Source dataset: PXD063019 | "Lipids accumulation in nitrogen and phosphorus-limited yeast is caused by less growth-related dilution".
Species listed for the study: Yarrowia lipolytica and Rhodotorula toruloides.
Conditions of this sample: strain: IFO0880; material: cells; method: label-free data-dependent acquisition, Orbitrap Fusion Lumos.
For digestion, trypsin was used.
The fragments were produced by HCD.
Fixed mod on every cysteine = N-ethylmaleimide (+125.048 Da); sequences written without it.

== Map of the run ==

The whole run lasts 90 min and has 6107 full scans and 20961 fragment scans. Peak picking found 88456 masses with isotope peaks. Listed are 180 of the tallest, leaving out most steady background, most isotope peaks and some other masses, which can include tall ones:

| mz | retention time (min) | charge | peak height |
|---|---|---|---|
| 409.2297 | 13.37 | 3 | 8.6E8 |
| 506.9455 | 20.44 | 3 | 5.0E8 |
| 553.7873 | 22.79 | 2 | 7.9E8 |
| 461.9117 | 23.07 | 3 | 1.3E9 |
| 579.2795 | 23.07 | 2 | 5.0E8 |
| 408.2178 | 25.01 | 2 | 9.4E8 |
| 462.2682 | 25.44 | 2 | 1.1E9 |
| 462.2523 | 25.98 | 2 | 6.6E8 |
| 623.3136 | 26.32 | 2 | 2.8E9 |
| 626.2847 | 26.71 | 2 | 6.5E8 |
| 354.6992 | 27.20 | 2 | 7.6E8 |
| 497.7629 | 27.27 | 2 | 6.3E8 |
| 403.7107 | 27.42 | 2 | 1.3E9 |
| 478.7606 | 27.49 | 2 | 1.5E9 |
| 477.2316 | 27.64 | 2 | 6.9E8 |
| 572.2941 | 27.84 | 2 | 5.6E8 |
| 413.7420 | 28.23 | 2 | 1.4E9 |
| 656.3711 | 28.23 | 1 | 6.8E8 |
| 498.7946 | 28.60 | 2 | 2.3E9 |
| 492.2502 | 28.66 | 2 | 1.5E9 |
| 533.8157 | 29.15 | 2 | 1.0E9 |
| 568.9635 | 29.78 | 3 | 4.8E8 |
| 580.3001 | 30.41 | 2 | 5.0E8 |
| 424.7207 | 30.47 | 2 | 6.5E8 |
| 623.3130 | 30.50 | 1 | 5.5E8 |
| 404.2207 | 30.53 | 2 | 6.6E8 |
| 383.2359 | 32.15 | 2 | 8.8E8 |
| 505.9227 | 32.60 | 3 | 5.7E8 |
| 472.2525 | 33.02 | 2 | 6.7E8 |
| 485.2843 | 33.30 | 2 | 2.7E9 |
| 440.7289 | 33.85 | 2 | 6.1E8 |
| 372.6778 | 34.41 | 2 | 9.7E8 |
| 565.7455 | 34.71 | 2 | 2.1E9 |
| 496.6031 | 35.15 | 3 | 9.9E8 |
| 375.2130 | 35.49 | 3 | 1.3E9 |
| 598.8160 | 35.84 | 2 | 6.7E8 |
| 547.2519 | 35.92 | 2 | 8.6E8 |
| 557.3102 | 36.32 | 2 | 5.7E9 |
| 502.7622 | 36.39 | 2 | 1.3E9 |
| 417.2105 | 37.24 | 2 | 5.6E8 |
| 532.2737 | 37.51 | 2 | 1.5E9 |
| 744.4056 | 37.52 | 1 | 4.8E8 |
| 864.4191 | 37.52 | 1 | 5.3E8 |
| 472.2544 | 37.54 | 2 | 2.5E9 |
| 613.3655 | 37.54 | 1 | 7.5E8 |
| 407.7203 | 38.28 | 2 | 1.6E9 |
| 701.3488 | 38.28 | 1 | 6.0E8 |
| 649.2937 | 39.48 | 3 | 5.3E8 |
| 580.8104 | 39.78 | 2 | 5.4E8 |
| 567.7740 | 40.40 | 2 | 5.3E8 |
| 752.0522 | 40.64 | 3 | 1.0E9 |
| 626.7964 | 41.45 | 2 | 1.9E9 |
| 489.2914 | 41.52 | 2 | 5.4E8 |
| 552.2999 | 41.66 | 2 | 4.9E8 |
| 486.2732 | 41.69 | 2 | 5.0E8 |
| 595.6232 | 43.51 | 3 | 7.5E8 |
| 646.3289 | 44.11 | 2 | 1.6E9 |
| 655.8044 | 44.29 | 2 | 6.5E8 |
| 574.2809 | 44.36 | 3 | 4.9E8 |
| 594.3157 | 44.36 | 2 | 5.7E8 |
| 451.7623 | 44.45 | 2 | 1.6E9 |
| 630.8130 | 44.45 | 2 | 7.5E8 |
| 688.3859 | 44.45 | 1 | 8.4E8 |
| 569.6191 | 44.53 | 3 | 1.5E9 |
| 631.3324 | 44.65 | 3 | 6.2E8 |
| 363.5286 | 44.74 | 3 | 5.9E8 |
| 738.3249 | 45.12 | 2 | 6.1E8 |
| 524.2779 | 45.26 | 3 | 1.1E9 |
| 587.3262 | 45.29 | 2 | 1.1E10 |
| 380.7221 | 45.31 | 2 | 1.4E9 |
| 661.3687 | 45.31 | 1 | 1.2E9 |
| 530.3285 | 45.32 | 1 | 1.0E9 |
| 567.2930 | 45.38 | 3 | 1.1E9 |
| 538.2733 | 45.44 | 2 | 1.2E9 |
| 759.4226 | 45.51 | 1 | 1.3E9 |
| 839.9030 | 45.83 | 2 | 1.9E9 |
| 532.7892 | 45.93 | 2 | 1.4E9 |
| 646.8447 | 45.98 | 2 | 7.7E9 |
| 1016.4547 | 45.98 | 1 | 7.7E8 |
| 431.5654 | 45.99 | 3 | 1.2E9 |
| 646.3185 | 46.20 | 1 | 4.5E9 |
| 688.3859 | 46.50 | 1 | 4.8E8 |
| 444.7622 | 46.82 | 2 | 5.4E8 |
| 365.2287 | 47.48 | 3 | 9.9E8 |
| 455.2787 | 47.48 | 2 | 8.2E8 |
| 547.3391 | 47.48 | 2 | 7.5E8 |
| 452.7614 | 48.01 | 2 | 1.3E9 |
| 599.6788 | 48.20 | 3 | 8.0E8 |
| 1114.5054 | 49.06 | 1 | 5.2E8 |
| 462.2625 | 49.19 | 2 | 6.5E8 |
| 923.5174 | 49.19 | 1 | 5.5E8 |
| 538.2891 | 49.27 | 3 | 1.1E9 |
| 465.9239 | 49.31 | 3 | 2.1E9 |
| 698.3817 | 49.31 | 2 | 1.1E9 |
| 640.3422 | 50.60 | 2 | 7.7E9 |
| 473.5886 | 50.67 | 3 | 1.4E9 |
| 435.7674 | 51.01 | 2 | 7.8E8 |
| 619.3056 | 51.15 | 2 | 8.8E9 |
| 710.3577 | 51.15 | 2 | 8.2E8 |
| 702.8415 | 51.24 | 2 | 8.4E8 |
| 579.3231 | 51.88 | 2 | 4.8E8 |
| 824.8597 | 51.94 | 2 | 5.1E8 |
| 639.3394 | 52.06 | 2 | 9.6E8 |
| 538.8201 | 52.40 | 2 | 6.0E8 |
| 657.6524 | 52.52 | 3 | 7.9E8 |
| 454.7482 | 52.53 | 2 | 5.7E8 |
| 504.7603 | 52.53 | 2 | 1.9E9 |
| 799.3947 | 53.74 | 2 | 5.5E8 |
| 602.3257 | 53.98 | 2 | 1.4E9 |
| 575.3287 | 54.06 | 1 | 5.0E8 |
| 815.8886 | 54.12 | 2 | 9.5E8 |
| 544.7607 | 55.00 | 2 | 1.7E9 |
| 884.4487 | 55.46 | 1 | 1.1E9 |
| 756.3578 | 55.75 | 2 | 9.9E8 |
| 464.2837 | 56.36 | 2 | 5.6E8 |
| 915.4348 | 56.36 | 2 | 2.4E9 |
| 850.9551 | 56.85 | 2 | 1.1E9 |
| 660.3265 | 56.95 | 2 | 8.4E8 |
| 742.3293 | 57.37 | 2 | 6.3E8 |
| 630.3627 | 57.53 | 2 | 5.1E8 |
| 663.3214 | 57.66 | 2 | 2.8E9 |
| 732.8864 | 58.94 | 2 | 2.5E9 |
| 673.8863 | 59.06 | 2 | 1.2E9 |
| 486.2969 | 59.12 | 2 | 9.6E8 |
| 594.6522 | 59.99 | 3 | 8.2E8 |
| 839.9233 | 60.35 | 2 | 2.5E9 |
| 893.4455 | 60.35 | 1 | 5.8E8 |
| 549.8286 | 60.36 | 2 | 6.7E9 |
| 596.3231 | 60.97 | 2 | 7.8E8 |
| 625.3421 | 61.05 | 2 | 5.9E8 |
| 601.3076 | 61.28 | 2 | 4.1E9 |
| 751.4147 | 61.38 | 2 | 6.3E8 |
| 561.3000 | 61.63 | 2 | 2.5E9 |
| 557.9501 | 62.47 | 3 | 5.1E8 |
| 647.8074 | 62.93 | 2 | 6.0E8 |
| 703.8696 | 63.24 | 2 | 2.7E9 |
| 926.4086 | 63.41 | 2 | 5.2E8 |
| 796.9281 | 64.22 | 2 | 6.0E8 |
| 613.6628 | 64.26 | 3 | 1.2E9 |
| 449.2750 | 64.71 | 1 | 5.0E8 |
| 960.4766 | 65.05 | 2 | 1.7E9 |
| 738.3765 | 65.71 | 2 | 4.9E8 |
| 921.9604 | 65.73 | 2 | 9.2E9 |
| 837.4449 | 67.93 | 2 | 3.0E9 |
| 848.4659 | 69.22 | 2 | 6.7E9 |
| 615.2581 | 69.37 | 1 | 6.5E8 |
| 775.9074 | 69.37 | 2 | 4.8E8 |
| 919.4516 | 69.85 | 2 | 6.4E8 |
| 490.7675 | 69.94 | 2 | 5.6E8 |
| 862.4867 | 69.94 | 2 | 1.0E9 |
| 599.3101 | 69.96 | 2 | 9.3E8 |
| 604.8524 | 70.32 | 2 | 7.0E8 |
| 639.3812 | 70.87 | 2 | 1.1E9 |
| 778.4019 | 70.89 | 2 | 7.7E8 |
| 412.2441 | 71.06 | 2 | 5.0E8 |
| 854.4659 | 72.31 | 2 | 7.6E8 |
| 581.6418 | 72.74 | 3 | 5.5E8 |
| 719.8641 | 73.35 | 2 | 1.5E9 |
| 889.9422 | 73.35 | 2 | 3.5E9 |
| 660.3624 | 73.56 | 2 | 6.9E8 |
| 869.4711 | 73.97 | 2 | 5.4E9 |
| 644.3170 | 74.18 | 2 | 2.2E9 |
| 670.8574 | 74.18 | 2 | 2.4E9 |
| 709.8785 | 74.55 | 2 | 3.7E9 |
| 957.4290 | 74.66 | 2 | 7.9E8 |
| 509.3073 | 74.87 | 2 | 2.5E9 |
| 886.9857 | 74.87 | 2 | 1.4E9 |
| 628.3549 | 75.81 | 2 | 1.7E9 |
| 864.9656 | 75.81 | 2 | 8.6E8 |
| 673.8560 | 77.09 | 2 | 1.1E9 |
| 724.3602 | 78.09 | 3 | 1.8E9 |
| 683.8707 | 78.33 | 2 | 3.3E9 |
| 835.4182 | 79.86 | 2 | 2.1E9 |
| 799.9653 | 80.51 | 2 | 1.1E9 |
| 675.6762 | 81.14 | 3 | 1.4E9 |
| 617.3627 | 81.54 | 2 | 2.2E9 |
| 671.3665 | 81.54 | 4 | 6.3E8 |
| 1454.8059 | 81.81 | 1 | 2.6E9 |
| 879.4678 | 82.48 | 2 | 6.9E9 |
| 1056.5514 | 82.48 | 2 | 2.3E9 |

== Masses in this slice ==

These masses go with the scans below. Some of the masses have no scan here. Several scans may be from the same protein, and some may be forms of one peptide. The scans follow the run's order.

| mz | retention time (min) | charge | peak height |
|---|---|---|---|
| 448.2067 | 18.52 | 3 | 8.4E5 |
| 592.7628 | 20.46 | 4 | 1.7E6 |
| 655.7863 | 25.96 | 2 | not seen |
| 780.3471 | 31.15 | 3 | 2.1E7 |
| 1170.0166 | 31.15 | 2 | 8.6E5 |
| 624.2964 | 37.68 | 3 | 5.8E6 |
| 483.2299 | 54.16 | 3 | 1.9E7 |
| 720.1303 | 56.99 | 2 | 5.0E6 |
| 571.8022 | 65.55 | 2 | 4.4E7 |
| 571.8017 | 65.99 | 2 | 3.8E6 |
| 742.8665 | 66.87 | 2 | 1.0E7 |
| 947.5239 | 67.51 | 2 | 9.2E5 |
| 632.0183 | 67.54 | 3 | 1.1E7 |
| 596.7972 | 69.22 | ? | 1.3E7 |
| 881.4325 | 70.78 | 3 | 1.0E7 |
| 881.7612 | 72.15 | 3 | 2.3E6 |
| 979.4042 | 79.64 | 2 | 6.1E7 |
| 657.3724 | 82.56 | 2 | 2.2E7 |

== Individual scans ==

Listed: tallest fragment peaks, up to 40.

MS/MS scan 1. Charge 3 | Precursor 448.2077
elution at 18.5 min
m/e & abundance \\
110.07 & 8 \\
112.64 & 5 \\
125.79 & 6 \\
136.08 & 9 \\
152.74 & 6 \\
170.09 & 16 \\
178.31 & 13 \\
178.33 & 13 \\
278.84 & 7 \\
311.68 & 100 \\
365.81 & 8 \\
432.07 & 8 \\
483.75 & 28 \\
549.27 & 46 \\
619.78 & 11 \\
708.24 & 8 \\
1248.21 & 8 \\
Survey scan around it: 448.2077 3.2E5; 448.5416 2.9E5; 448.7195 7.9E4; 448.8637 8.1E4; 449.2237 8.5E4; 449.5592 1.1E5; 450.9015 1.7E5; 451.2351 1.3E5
Interpretation: NMMAASDPRHGR
Assignment confidence: fairly confident
From: Tubulin beta chain (RHTO0S_14e04038g, A0A061BKD4)
Ions assigned: 311.68: y5++ | 549.27: y10++ | 483.75: y9++ | 110.07: imm H

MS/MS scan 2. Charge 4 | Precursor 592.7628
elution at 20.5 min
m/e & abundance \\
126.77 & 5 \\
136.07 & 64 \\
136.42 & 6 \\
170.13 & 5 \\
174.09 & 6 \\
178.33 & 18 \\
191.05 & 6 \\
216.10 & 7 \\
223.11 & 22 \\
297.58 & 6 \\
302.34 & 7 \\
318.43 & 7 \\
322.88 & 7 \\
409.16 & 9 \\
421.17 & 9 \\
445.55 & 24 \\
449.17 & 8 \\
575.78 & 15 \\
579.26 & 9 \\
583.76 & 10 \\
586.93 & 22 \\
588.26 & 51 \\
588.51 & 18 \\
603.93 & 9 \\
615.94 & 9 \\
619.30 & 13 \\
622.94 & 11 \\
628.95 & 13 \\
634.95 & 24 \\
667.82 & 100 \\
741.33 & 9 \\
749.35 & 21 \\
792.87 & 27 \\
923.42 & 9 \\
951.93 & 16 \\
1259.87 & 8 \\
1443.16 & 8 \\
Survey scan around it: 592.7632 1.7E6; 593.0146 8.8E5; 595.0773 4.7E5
Interpretation: QSSYGSSSSYPSHQQYPHGQR
Assignment confidence: fairly confident
From: BY PROTMAP: gi|472586536|gb|EMS24055.1| ATP-dependent DNA helicase Hrp3 [Rhodosporidium toruloides NP11] gi|647397939|emb|CDR41387.1| RHTO0S06e01398g1_1 [Rhodosporidium toruloides] (FGENESH: predicted gene_2.58, A0A0K3C841)
Ions assigned: 667.82: y11++ | 136.07: imm Y | 588.26: precursor-H2O++++ | 792.87: y13++ | 634.95: y17+++ | 445.55: y11+++ | 586.93: y15+++ | 749.35: y12++ | 588.51: precursor-NH3++++ | 951.93: y17++ | 575.78: y9++ | 619.30: y10++ | 741.33: internal-PSHQQY | 923.42: y16++ | 615.94: y16+++ | 449.17: b4-NH3 | 216.10: b2

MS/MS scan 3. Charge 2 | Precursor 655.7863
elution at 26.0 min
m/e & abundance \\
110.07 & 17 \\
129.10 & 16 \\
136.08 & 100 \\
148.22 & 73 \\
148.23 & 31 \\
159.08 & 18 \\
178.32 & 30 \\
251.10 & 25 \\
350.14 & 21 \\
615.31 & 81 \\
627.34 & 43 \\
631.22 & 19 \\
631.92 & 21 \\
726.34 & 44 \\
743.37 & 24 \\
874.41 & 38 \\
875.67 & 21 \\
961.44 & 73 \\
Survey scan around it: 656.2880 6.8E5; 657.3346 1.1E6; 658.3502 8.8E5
Interpretation: DAYSMQPQENK
Assignment confidence: fairly confident
From: BY PROTMAP: gi|472587133|gb|EMS24632.1| Sds3-like family protein [Rhodosporidium toruloides NP11] gi|647394681|emb|CDR35914.1| RHTO0S01e10044g1_1 [Rhodosporidium toruloides] (FGENESH: predicted gene_2.442, A0A0K3C9T3)
Ions assigned: 136.08: imm Y | 615.31: y5 | 961.44: y8 | 874.41: y7 | 743.37: y6 | 350.14: b3 | 159.08: a2 | 129.10: y1-H2O

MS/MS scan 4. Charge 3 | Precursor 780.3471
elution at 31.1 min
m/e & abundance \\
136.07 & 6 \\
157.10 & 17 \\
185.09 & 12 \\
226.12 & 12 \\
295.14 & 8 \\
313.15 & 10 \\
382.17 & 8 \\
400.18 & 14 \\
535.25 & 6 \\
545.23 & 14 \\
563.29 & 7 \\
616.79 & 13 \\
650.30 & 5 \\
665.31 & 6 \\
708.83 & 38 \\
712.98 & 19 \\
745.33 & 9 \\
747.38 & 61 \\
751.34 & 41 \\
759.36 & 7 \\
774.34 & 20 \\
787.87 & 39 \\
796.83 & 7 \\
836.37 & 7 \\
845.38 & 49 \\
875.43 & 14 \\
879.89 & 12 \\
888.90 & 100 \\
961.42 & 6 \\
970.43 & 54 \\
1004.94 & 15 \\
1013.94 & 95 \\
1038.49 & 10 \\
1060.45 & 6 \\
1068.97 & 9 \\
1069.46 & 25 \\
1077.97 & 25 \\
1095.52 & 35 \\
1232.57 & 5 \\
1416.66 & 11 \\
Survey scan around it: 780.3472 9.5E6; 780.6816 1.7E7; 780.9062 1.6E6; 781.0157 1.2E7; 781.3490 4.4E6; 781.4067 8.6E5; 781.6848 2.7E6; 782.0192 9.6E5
Interpretation: SPQSYSN(+0.98)GTPSHGYQPSPQYR
Assignment confidence: confident
From: BY PROTMAP: gi|472586536|gb|EMS24055.1| ATP-dependent DNA helicase Hrp3 [Rhodosporidium toruloides NP11] gi|647397939|emb|CDR41387.1| RHTO0S06e01398g1_1 [Rhodosporidium toruloides] (FGENESH: predicted gene_2.58, A0A0K3C841)
Ions assigned: 888.90: y16++ | 1013.94: y18++ | 747.38: y6 | 970.43: y17++ | 845.38: y15++ | 751.34: y20+++ | 787.87: y14++ | 708.83: y12++ | 1095.52: y9 | 1077.97: y19++ | 1069.46: y19-NH3++ | 774.34: precursor-H2O+++ | 157.10: a2 | 1004.94: y18-H2O++ | 875.43: y7 | 400.18: b4 | 545.23: b5-H2O | 616.79: y10++ | 226.12: internal-PQ | 185.09: b2 | 879.89: y16-H2O++ | 1416.66: y12 | 313.15: b3 | 1038.49: y8 | 1068.97: y19-H2O++ | 295.14: b3-H2O | 382.17: b4-H2O | 759.36: y13++ | 796.83: b15++ | 563.29: y4 | 961.42: y17-H2O++ | 136.07: imm Y | 1232.57: y10

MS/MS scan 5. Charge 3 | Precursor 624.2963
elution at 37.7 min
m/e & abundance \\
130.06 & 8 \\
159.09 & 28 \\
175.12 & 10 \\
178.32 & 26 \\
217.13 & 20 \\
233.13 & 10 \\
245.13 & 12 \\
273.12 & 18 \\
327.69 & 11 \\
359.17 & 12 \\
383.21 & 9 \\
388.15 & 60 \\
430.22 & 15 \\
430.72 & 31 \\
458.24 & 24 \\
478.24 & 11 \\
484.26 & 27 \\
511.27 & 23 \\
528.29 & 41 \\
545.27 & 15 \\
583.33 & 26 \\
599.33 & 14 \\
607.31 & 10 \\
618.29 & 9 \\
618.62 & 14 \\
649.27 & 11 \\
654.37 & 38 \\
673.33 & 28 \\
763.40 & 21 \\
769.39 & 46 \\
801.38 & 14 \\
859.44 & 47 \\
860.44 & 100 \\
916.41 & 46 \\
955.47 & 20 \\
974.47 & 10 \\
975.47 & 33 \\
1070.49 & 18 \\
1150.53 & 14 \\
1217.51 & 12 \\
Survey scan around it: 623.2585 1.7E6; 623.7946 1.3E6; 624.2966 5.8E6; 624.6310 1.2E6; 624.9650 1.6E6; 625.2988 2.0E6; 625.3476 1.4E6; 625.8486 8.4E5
Interpretation: RSDVSQQDWDAVTHAR
Assignment confidence: confident
From: BY PROTMAP: gi|472580560|gb|EMS18349.1| protein of Nucleotide-diphospho-sugar transferase, predicted family [Rhodosporidium toruloides NP11] gi|647403519|emb|CDR49622.1| RHTO0S29e00100g1_1 [Rhodosp... (FGENESH: predicted gene_15.255, A0A0K3CQ32)
Ions assigned: 916.41: b8 | 769.39: y7 | 654.37: y6 | 673.33: b6 | 159.09: imm W | 484.26: y4 | 583.33: y5 | 458.24: b4 | 955.47: y8 | 1070.49: y9 | 545.27: b5 | 801.38: b7 | 618.62: precursor-NH3+++ | 1217.51: b10 | 359.17: b3 | 478.24: y8++ | 327.69: y6++ | 175.12: y1 | 383.21: y3 | 618.29: precursor-H2O+++

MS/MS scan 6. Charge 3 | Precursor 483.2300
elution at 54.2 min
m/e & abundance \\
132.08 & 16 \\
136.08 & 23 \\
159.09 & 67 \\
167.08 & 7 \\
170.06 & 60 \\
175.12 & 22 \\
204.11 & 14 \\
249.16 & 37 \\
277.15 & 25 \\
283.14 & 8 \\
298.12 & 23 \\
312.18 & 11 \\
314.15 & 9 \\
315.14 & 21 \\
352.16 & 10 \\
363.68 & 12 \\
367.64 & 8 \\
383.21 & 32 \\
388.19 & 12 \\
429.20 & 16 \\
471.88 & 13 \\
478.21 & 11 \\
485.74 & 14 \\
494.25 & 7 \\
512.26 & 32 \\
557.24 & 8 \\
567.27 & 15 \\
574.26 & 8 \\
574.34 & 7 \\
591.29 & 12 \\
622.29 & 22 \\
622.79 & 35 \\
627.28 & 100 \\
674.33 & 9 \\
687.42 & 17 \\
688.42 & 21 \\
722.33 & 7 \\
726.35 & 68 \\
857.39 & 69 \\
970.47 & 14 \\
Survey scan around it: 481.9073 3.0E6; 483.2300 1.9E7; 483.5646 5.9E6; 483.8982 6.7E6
Interpretation: WQYLMVDEAHR
Assignment confidence: confident
From: BY PROTMAP: gi|472586536|gb|EMS24055.1| ATP-dependent DNA helicase Hrp3 [Rhodosporidium toruloides NP11] gi|647397939|emb|CDR41387.1| RHTO0S06e01398g1_1 [Rhodosporidium toruloides] (FGENESH: predicted gene_2.58, A0A0K3C841)
Ions assigned: 627.28: y5 | 857.39: y7 | 726.35: y6 | 159.09: imm W | 249.16: internal-YL-CO | 622.79: y10-NH3++ | 383.21: y3 | 512.26: y4 | 277.15: internal-YL | 136.08: imm Y | 298.12: b2-NH3 | 175.12: y1 | 622.29: y10-H2O++ | 315.14: b2 | 429.20: y7++ | 567.27: y9++ | 485.74: y8++ | 970.47: y8 | 591.29: b4 | 363.68: y6++ | 478.21: b3 | 312.18: y2 | 314.15: y5++ | 574.26: b4-NH3 | 722.33: b5

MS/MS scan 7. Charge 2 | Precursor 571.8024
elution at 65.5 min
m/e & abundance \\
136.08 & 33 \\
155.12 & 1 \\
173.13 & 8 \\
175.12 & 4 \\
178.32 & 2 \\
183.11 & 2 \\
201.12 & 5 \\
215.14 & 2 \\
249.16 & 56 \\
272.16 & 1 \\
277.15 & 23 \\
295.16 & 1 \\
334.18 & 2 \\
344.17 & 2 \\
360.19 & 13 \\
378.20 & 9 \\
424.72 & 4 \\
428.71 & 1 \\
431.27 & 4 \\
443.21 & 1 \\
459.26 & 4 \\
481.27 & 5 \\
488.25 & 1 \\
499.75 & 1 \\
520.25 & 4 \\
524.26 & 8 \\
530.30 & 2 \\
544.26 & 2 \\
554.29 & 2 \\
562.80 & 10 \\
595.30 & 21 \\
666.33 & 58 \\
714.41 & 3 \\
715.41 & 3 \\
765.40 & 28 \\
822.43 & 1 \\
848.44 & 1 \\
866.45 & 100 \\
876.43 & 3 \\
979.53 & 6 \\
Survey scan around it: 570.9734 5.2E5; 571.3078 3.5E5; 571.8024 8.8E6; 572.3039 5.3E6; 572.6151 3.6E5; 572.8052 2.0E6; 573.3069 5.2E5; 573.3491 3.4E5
Interpretation: YLTVAAYWR
Assignment confidence: confident
From: Tubulin beta chain (RHTO0S_14e04038g, A0A061BKD4)
Ions assigned: 866.45: y7 | 666.33: y5 | 249.16: a2 | 136.08: imm Y | 765.40: y6 | 277.15: b2 | 595.30: y4 | 360.19: b3-H2O | 562.80: precursor-H2O++ | 378.20: b3 | 173.13: internal-TV-CO | 524.26: y3 | 979.53: y8 | 481.27: y8-H2O++ | 201.12: internal-TV | 459.26: b4-H2O | 175.12: y1 | 424.72: y7-H2O++ | 344.17: y2-NH3 | 183.11: internal-TV-H2O | 530.30: b5-H2O | 215.14: internal-LT | 848.44: y7-H2O | 272.16: internal-TVA

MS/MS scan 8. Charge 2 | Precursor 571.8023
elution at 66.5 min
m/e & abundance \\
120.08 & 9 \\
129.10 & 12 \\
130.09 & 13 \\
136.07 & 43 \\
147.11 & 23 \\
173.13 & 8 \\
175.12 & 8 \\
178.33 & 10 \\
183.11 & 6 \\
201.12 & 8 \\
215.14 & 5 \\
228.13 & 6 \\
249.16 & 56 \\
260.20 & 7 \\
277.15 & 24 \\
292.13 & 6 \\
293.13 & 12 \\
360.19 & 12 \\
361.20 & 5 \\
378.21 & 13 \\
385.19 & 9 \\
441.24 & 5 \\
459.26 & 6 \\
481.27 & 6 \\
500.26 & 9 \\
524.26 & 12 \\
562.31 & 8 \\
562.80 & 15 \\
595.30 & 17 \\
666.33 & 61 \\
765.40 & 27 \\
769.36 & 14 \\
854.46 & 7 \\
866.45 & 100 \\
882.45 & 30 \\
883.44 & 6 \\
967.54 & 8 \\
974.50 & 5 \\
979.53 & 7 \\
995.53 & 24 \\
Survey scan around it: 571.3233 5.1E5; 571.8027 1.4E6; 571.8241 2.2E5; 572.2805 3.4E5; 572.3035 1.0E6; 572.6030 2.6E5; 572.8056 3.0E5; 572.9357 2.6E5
Same precursor as scan 7. The peaks in common include scan 7's b2, y1, y3, y4, y5, y6, y7 and y8.
Interpretation: YLTVAAYWR
Assignment confidence: confident
From: Tubulin beta chain (RHTO0S_14e04038g, A0A061BKD4)
Ions assigned: 866.45: y7 | 666.33: y5 | 249.16: a2 | 136.07: imm Y | 765.40: y6 | 277.15: b2 | 595.30: y4 | 562.80: precursor-H2O++ | 360.19: b3-H2O | 524.26: y3 | 175.12: y1 | 201.12: internal-TV | 173.13: internal-TV-CO | 979.53: y8 | 183.11: internal-TV-H2O | 481.27: y8-H2O++ | 459.26: b4-H2O | 361.20: y2 | 215.14: internal-LT

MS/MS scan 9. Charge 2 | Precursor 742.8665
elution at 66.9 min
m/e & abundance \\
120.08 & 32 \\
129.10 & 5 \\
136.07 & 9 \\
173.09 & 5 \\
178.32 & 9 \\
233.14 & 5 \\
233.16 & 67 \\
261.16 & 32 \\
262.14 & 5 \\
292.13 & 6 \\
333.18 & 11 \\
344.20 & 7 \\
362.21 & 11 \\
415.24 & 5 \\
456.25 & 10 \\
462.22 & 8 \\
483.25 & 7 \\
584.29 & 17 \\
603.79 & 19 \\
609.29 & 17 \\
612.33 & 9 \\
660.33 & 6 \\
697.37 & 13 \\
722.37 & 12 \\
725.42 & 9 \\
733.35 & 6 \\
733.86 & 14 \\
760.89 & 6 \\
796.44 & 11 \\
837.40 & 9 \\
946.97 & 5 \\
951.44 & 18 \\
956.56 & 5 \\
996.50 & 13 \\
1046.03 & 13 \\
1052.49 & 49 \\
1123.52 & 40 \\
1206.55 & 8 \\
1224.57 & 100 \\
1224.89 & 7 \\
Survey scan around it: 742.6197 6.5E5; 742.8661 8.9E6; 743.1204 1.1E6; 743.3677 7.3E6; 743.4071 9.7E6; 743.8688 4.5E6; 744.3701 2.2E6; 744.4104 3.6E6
Interpretation: FLTATNDIFEADK
Assignment confidence: confident
From: BY PROTMAP: gi|342320478|gb|EGU12418.1| putative NUDIX domain [Rhodotorula glutinis ATCC 204091] (FGENESH: predicted gene_7.262, A0A0K3CLE0)
Ions assigned: 1224.57: y11 | 233.16: a2 | 1052.49: y9 | 1123.52: y10 | 120.08: imm F | 261.16: b2 | 603.79: y11-H2O++ | 951.44: y8 | 609.29: y5 | 733.86: precursor-H2O++ | 722.37: y6 | 333.18: y3 | 362.21: b3 | 837.40: y7 | 462.22: y4 | 1206.55: b11-NH3 | 344.20: b3-H2O | 660.33: y12-H2O++ | 262.14: y2 | 129.10: y1-H2O | 415.24: b4-H2O | 173.09: internal-TA

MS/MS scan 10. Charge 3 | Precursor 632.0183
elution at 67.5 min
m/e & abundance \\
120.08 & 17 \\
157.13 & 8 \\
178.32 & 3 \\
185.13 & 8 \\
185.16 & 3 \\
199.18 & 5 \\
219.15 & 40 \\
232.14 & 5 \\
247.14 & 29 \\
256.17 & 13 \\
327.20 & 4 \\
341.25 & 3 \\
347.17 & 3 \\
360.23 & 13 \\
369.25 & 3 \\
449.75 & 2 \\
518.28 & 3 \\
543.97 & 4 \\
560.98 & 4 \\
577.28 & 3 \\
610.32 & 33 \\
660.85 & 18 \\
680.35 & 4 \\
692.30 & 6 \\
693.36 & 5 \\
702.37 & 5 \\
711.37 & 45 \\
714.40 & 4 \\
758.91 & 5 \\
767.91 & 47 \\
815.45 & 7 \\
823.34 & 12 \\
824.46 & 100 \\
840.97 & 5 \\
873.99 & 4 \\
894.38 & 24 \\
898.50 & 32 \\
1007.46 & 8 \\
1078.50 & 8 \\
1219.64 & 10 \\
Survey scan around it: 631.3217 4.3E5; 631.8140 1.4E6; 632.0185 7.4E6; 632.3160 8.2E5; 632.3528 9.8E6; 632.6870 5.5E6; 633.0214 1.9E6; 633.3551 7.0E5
Interpretation: FVLLTTPSHPSPETVLR
Assignment confidence: confident
From: Trafficking protein particle complex subunit (Rt10032_c08g3518, A0A511KGJ9)
Ions assigned: 824.46: y15++ | 767.91: y14++ | 711.37: y13++ | 219.15: a2 | 610.32: y11++ | 898.50: y8 | 247.14: b2 | 660.85: y12++ | 120.08: imm F | 360.23: b3 | 1219.64: y11 | 815.45: y15-H2O++ | 702.37: y13-H2O++ | 758.91: y14-H2O++ | 873.99: y16++ | 518.28: y9++ | 449.75: y8++

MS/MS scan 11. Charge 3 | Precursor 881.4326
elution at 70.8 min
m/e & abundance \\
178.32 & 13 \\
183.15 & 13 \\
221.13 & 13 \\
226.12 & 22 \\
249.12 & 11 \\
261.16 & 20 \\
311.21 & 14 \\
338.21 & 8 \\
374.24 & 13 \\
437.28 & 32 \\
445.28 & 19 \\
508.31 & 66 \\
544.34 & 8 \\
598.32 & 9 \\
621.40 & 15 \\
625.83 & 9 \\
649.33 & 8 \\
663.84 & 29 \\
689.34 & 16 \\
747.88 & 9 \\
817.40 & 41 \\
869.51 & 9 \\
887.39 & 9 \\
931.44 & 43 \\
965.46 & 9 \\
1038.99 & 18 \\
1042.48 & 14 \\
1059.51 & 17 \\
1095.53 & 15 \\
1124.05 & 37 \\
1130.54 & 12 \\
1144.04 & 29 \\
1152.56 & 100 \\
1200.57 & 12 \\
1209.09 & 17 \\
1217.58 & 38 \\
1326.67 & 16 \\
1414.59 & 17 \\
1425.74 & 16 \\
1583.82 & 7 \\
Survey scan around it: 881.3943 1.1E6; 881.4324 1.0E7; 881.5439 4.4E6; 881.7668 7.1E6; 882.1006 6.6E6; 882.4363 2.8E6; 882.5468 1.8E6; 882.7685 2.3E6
Interpretation: AGPLGGLFRPDNMVSAQNGAGNNWAK
Assignment confidence: confident
From: a variant or close relative of Tubulin beta chain (RHTO0S_14e04038g, A0A061BKD4)
Ions assigned: 1152.56: y22++ | 931.44: y9 | 817.40: y8 | 1217.58: y12 | 1124.05: y21++ | 663.84: b13++ | 1144.04: y22-NH3++ | 226.12: b3 | 1038.99: y19++ | 1209.09: y23++ | 1059.51: y10 | 1425.74: b14 | 1326.67: b13 | 689.34: y6 | 1095.53: y20++ | 1042.48: y10-NH3 | 1200.57: y23-NH3++ | 1130.54: y11 | 747.88: b15-H2O++ | 869.51: b9 | 598.32: b12++ | 965.46: y18++ | 1583.82: b16

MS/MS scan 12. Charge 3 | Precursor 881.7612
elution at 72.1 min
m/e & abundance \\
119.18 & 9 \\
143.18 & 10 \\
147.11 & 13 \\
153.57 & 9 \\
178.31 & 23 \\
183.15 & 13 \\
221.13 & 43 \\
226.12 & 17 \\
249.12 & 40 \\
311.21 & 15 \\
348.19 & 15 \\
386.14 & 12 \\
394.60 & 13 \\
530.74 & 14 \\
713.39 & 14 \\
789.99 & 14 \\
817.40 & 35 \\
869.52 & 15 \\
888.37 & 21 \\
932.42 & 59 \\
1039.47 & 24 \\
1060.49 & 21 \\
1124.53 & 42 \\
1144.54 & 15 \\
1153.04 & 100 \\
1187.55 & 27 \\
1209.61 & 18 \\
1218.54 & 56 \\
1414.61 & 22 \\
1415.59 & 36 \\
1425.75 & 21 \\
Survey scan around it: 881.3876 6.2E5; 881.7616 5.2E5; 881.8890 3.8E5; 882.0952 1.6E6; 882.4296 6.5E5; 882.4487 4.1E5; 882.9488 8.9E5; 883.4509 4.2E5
Relative to scan 11, the neutral mass is about 0.99 Da heavier. Shared peaks include that scan's b3, b14 and y8. Moved by the same mass, divided by the ion's charge: that scan's y9 to 932.42, y10 to 1060.49, y12 to 1218.54, y19++ to 1039.47, y21++ to 1124.53.
Interpretation: AGPLGGLFRPDNMVSAQN(+0.98)GAGNNWAK
Assignment confidence: fairly confident
From: a variant or close relative of Tubulin beta chain (RHTO0S_14e04038g, A0A061BKD4)
Ions assigned: 1153.04: y22++ | 932.42: y9 | 1218.54: y12 | 1124.53: y21++ | 817.40: y8 | 1039.47: y19++ | 1425.75: b14 | 1060.49: y10 | 1209.61: y23++ | 226.12: b3 | 1144.54: y22-NH3++ | 530.74: y10++ | 713.39: b8 | 147.11: y1

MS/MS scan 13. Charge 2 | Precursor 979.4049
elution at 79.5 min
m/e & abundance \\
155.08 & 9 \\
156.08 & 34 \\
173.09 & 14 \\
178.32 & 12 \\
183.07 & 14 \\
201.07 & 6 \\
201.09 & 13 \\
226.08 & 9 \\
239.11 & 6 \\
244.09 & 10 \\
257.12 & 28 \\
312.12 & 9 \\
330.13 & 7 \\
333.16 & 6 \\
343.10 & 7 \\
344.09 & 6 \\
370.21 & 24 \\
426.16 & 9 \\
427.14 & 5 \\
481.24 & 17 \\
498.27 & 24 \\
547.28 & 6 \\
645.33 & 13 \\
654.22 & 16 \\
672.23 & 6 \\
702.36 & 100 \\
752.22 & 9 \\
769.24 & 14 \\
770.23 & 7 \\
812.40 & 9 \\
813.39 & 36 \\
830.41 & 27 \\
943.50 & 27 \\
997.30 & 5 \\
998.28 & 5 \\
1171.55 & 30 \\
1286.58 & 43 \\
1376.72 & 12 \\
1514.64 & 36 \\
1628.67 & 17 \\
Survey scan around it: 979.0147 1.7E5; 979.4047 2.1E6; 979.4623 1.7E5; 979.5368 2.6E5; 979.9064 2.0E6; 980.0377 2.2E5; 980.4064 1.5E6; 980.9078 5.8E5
Interpretation: EAENCDCLQGFQLTH
Assignment confidence: confident
From: Tubulin beta chain (RHTO0S_14e04038g, A0A061BKD4)
Ions assigned: 702.36: y6 | 1286.58: y10 | 1514.64: y11 | 813.39: y7-NH3 | 156.08: y1 | 1171.55: y9 | 257.12: y2 | 943.50: y8 | 830.41: y7 | 498.27: y4 | 370.21: y3 | 481.24: y4-NH3 | 1628.67: y12 | 654.22: b5-H2O | 183.07: b2-H2O | 769.24: b6-H2O | 173.09: a2 | 201.09: b2 | 645.33: y5 | 244.09: internal-EN | 312.12: b3-H2O | 426.16: b4-H2O | 226.08: internal-EN-H2O | 812.40: y7-H2O | 343.10: internal-NC | 330.13: b3 | 770.23: b6-NH3 | 239.11: y2-H2O | 672.23: b5 | 344.09: internal-CD | 333.16: internal-QGF | 998.28: b7-NH3 | 427.14: b4-NH3 | 997.30: b7-H2O

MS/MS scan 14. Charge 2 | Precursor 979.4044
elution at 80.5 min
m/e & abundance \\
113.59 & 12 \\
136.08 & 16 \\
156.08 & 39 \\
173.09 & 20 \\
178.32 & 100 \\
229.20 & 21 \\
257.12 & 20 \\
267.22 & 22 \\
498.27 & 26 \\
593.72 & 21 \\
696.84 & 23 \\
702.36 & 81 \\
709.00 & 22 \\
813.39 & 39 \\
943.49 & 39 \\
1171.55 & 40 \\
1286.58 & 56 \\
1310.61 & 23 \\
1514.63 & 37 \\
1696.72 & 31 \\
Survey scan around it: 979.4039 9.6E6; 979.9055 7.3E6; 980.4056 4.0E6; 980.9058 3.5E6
Same precursor as scan 13. Shared peaks include scan 13's y1, y2, y4, y6, y8, y9, y10 and y11.
Interpretation: EAENCDCLQGFQLTH
Assignment confidence: confident
From: Tubulin beta chain (RHTO0S_14e04038g, A0A061BKD4)
Ions assigned: 702.36: y6 | 1286.58: y10 | 1171.55: y9 | 943.49: y8 | 813.39: y7-NH3 | 156.08: y1 | 1514.63: y11 | 498.27: y4 | 173.09: a2 | 257.12: y2

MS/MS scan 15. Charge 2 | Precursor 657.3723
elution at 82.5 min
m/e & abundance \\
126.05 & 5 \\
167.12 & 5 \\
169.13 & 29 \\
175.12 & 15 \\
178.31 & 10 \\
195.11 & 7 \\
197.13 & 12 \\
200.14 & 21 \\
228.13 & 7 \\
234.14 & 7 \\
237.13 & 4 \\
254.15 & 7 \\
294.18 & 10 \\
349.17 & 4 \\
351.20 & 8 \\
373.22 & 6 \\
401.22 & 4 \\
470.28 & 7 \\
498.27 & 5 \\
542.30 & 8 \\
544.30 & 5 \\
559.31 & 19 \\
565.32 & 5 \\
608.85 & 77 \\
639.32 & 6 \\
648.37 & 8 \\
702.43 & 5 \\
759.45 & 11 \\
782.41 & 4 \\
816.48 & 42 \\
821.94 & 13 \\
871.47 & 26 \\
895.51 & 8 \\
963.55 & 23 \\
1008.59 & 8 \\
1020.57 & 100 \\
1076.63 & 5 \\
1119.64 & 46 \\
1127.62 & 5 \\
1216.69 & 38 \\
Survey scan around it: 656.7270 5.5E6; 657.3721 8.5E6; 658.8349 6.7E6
Interpretation: unassigned

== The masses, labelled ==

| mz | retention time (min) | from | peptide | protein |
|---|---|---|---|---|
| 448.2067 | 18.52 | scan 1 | NMMAASDPRHGR | Tubulin beta chain (A0A061BKD4) |
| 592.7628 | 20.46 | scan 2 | QSSYGSSSSYPSHQQYPHGQR | BY PROTMAP: gi|472586536|gb|EMS24055.1| ATP-dependent DNA helicase Hrp3 [Rhodosporidium toruloides NP11] gi|647397939|emb|CDR41387.1| RHTO0S06e01398g1_1 [Rhodosporidium toruloides] (A0A0K3C841) |
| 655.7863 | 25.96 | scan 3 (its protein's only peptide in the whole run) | DAYSMQPQENK | BY PROTMAP: gi|472587133|gb|EMS24632.1| Sds3-like family protein [Rhodosporidium toruloides NP11] gi|647394681|emb|CDR35914.1| RHTO0S01e10044g1_1 [Rhodosporidium toruloides] (A0A0K3C9T3) (rests on one peptide) |
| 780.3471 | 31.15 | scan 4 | SPQSYSN(+0.98)GTPSHGYQPSPQYR | BY PROTMAP: gi|472586536|gb|EMS24055.1| ATP-dependent DNA helicase Hrp3 [Rhodosporidium toruloides NP11] gi|647397939|emb|CDR41387.1| RHTO0S06e01398g1_1 [Rhodosporidium toruloides] (A0A0K3C841) |
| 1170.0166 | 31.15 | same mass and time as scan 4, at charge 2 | SPQSYSN(+0.98)GTPSHGYQPSPQYR | BY PROTMAP: gi|472586536|gb|EMS24055.1| ATP-dependent DNA helicase Hrp3 [Rhodosporidium toruloides NP11] gi|647397939|emb|CDR41387.1| RHTO0S06e01398g1_1 [Rhodosporidium toruloides] (A0A0K3C841) |
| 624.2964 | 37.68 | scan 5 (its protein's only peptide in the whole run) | RSDVSQQDWDAVTHAR | BY PROTMAP: gi|472580560|gb|EMS18349.1| protein of Nucleotide-diphospho-sugar transferase, predicted family [Rhodosporidium toruloides NP11] gi|647403519|emb|CDR49622.1| RHTO0S29e00100g1_1 [Rhodosp... (A0A0K3CQ32) (rests on one peptide) |
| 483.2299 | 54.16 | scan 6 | WQYLMVDEAHR | BY PROTMAP: gi|472586536|gb|EMS24055.1| ATP-dependent DNA helicase Hrp3 [Rhodosporidium toruloides NP11] gi|647397939|emb|CDR41387.1| RHTO0S06e01398g1_1 [Rhodosporidium toruloides] (A0A0K3C841) |
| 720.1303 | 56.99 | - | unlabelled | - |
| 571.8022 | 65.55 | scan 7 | YLTVAAYWR | Tubulin beta chain (A0A061BKD4) |
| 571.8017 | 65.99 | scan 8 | YLTVAAYWR | Tubulin beta chain (A0A061BKD4) |
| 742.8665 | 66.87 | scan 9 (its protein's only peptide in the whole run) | FLTATNDIFEADK | BY PROTMAP: gi|342320478|gb|EGU12418.1| putative NUDIX domain [Rhodotorula glutinis ATCC 204091] (A0A0K3CLE0) (rests on one peptide) |
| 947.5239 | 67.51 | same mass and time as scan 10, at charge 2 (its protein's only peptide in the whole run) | FVLLTTPSHPSPETVLR | Trafficking protein particle complex subunit (A0A511KGJ9) (rests on one peptide) |
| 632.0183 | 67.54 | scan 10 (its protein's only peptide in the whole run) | FVLLTTPSHPSPETVLR | Trafficking protein particle complex subunit (A0A511KGJ9) (rests on one peptide) |
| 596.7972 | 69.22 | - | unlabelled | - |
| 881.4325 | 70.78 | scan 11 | AGPLGGLFRPDNMVSAQNGAGNNWAK | a variant or close relative of Tubulin beta chain (A0A061BKD4) |
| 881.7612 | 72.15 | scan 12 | AGPLGGLFRPDNMVSAQN(+0.98)GAGNNWAK | a variant or close relative of Tubulin beta chain (A0A061BKD4) |
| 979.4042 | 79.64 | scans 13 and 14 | EAENCDCLQGFQLTH | Tubulin beta chain (A0A061BKD4) |
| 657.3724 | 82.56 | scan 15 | unlabelled | - |

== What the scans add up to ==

- Scans 1, 7, 8, 11, 12, 13 and 14: 4 peptides of Tubulin beta chain (RHTO0S_14e04038g, A0A061BKD4) or of its close relatives.
- Scans 2, 4 and 6: 3 peptides of BY PROTMAP: gi|472586536|gb|EMS24055.1| ATP-dependent DNA helicase Hrp3 [Rhodosporidium toruloides NP11] gi|647397939|emb|CDR41387.1| RHTO0S06e01398g1_1 [Rhodosporidium toruloides] (FGENESH: predicted gene_2.58, A0A0K3C841). These scans cover residues 633-643 and 1595-1636 of its 1636 residues.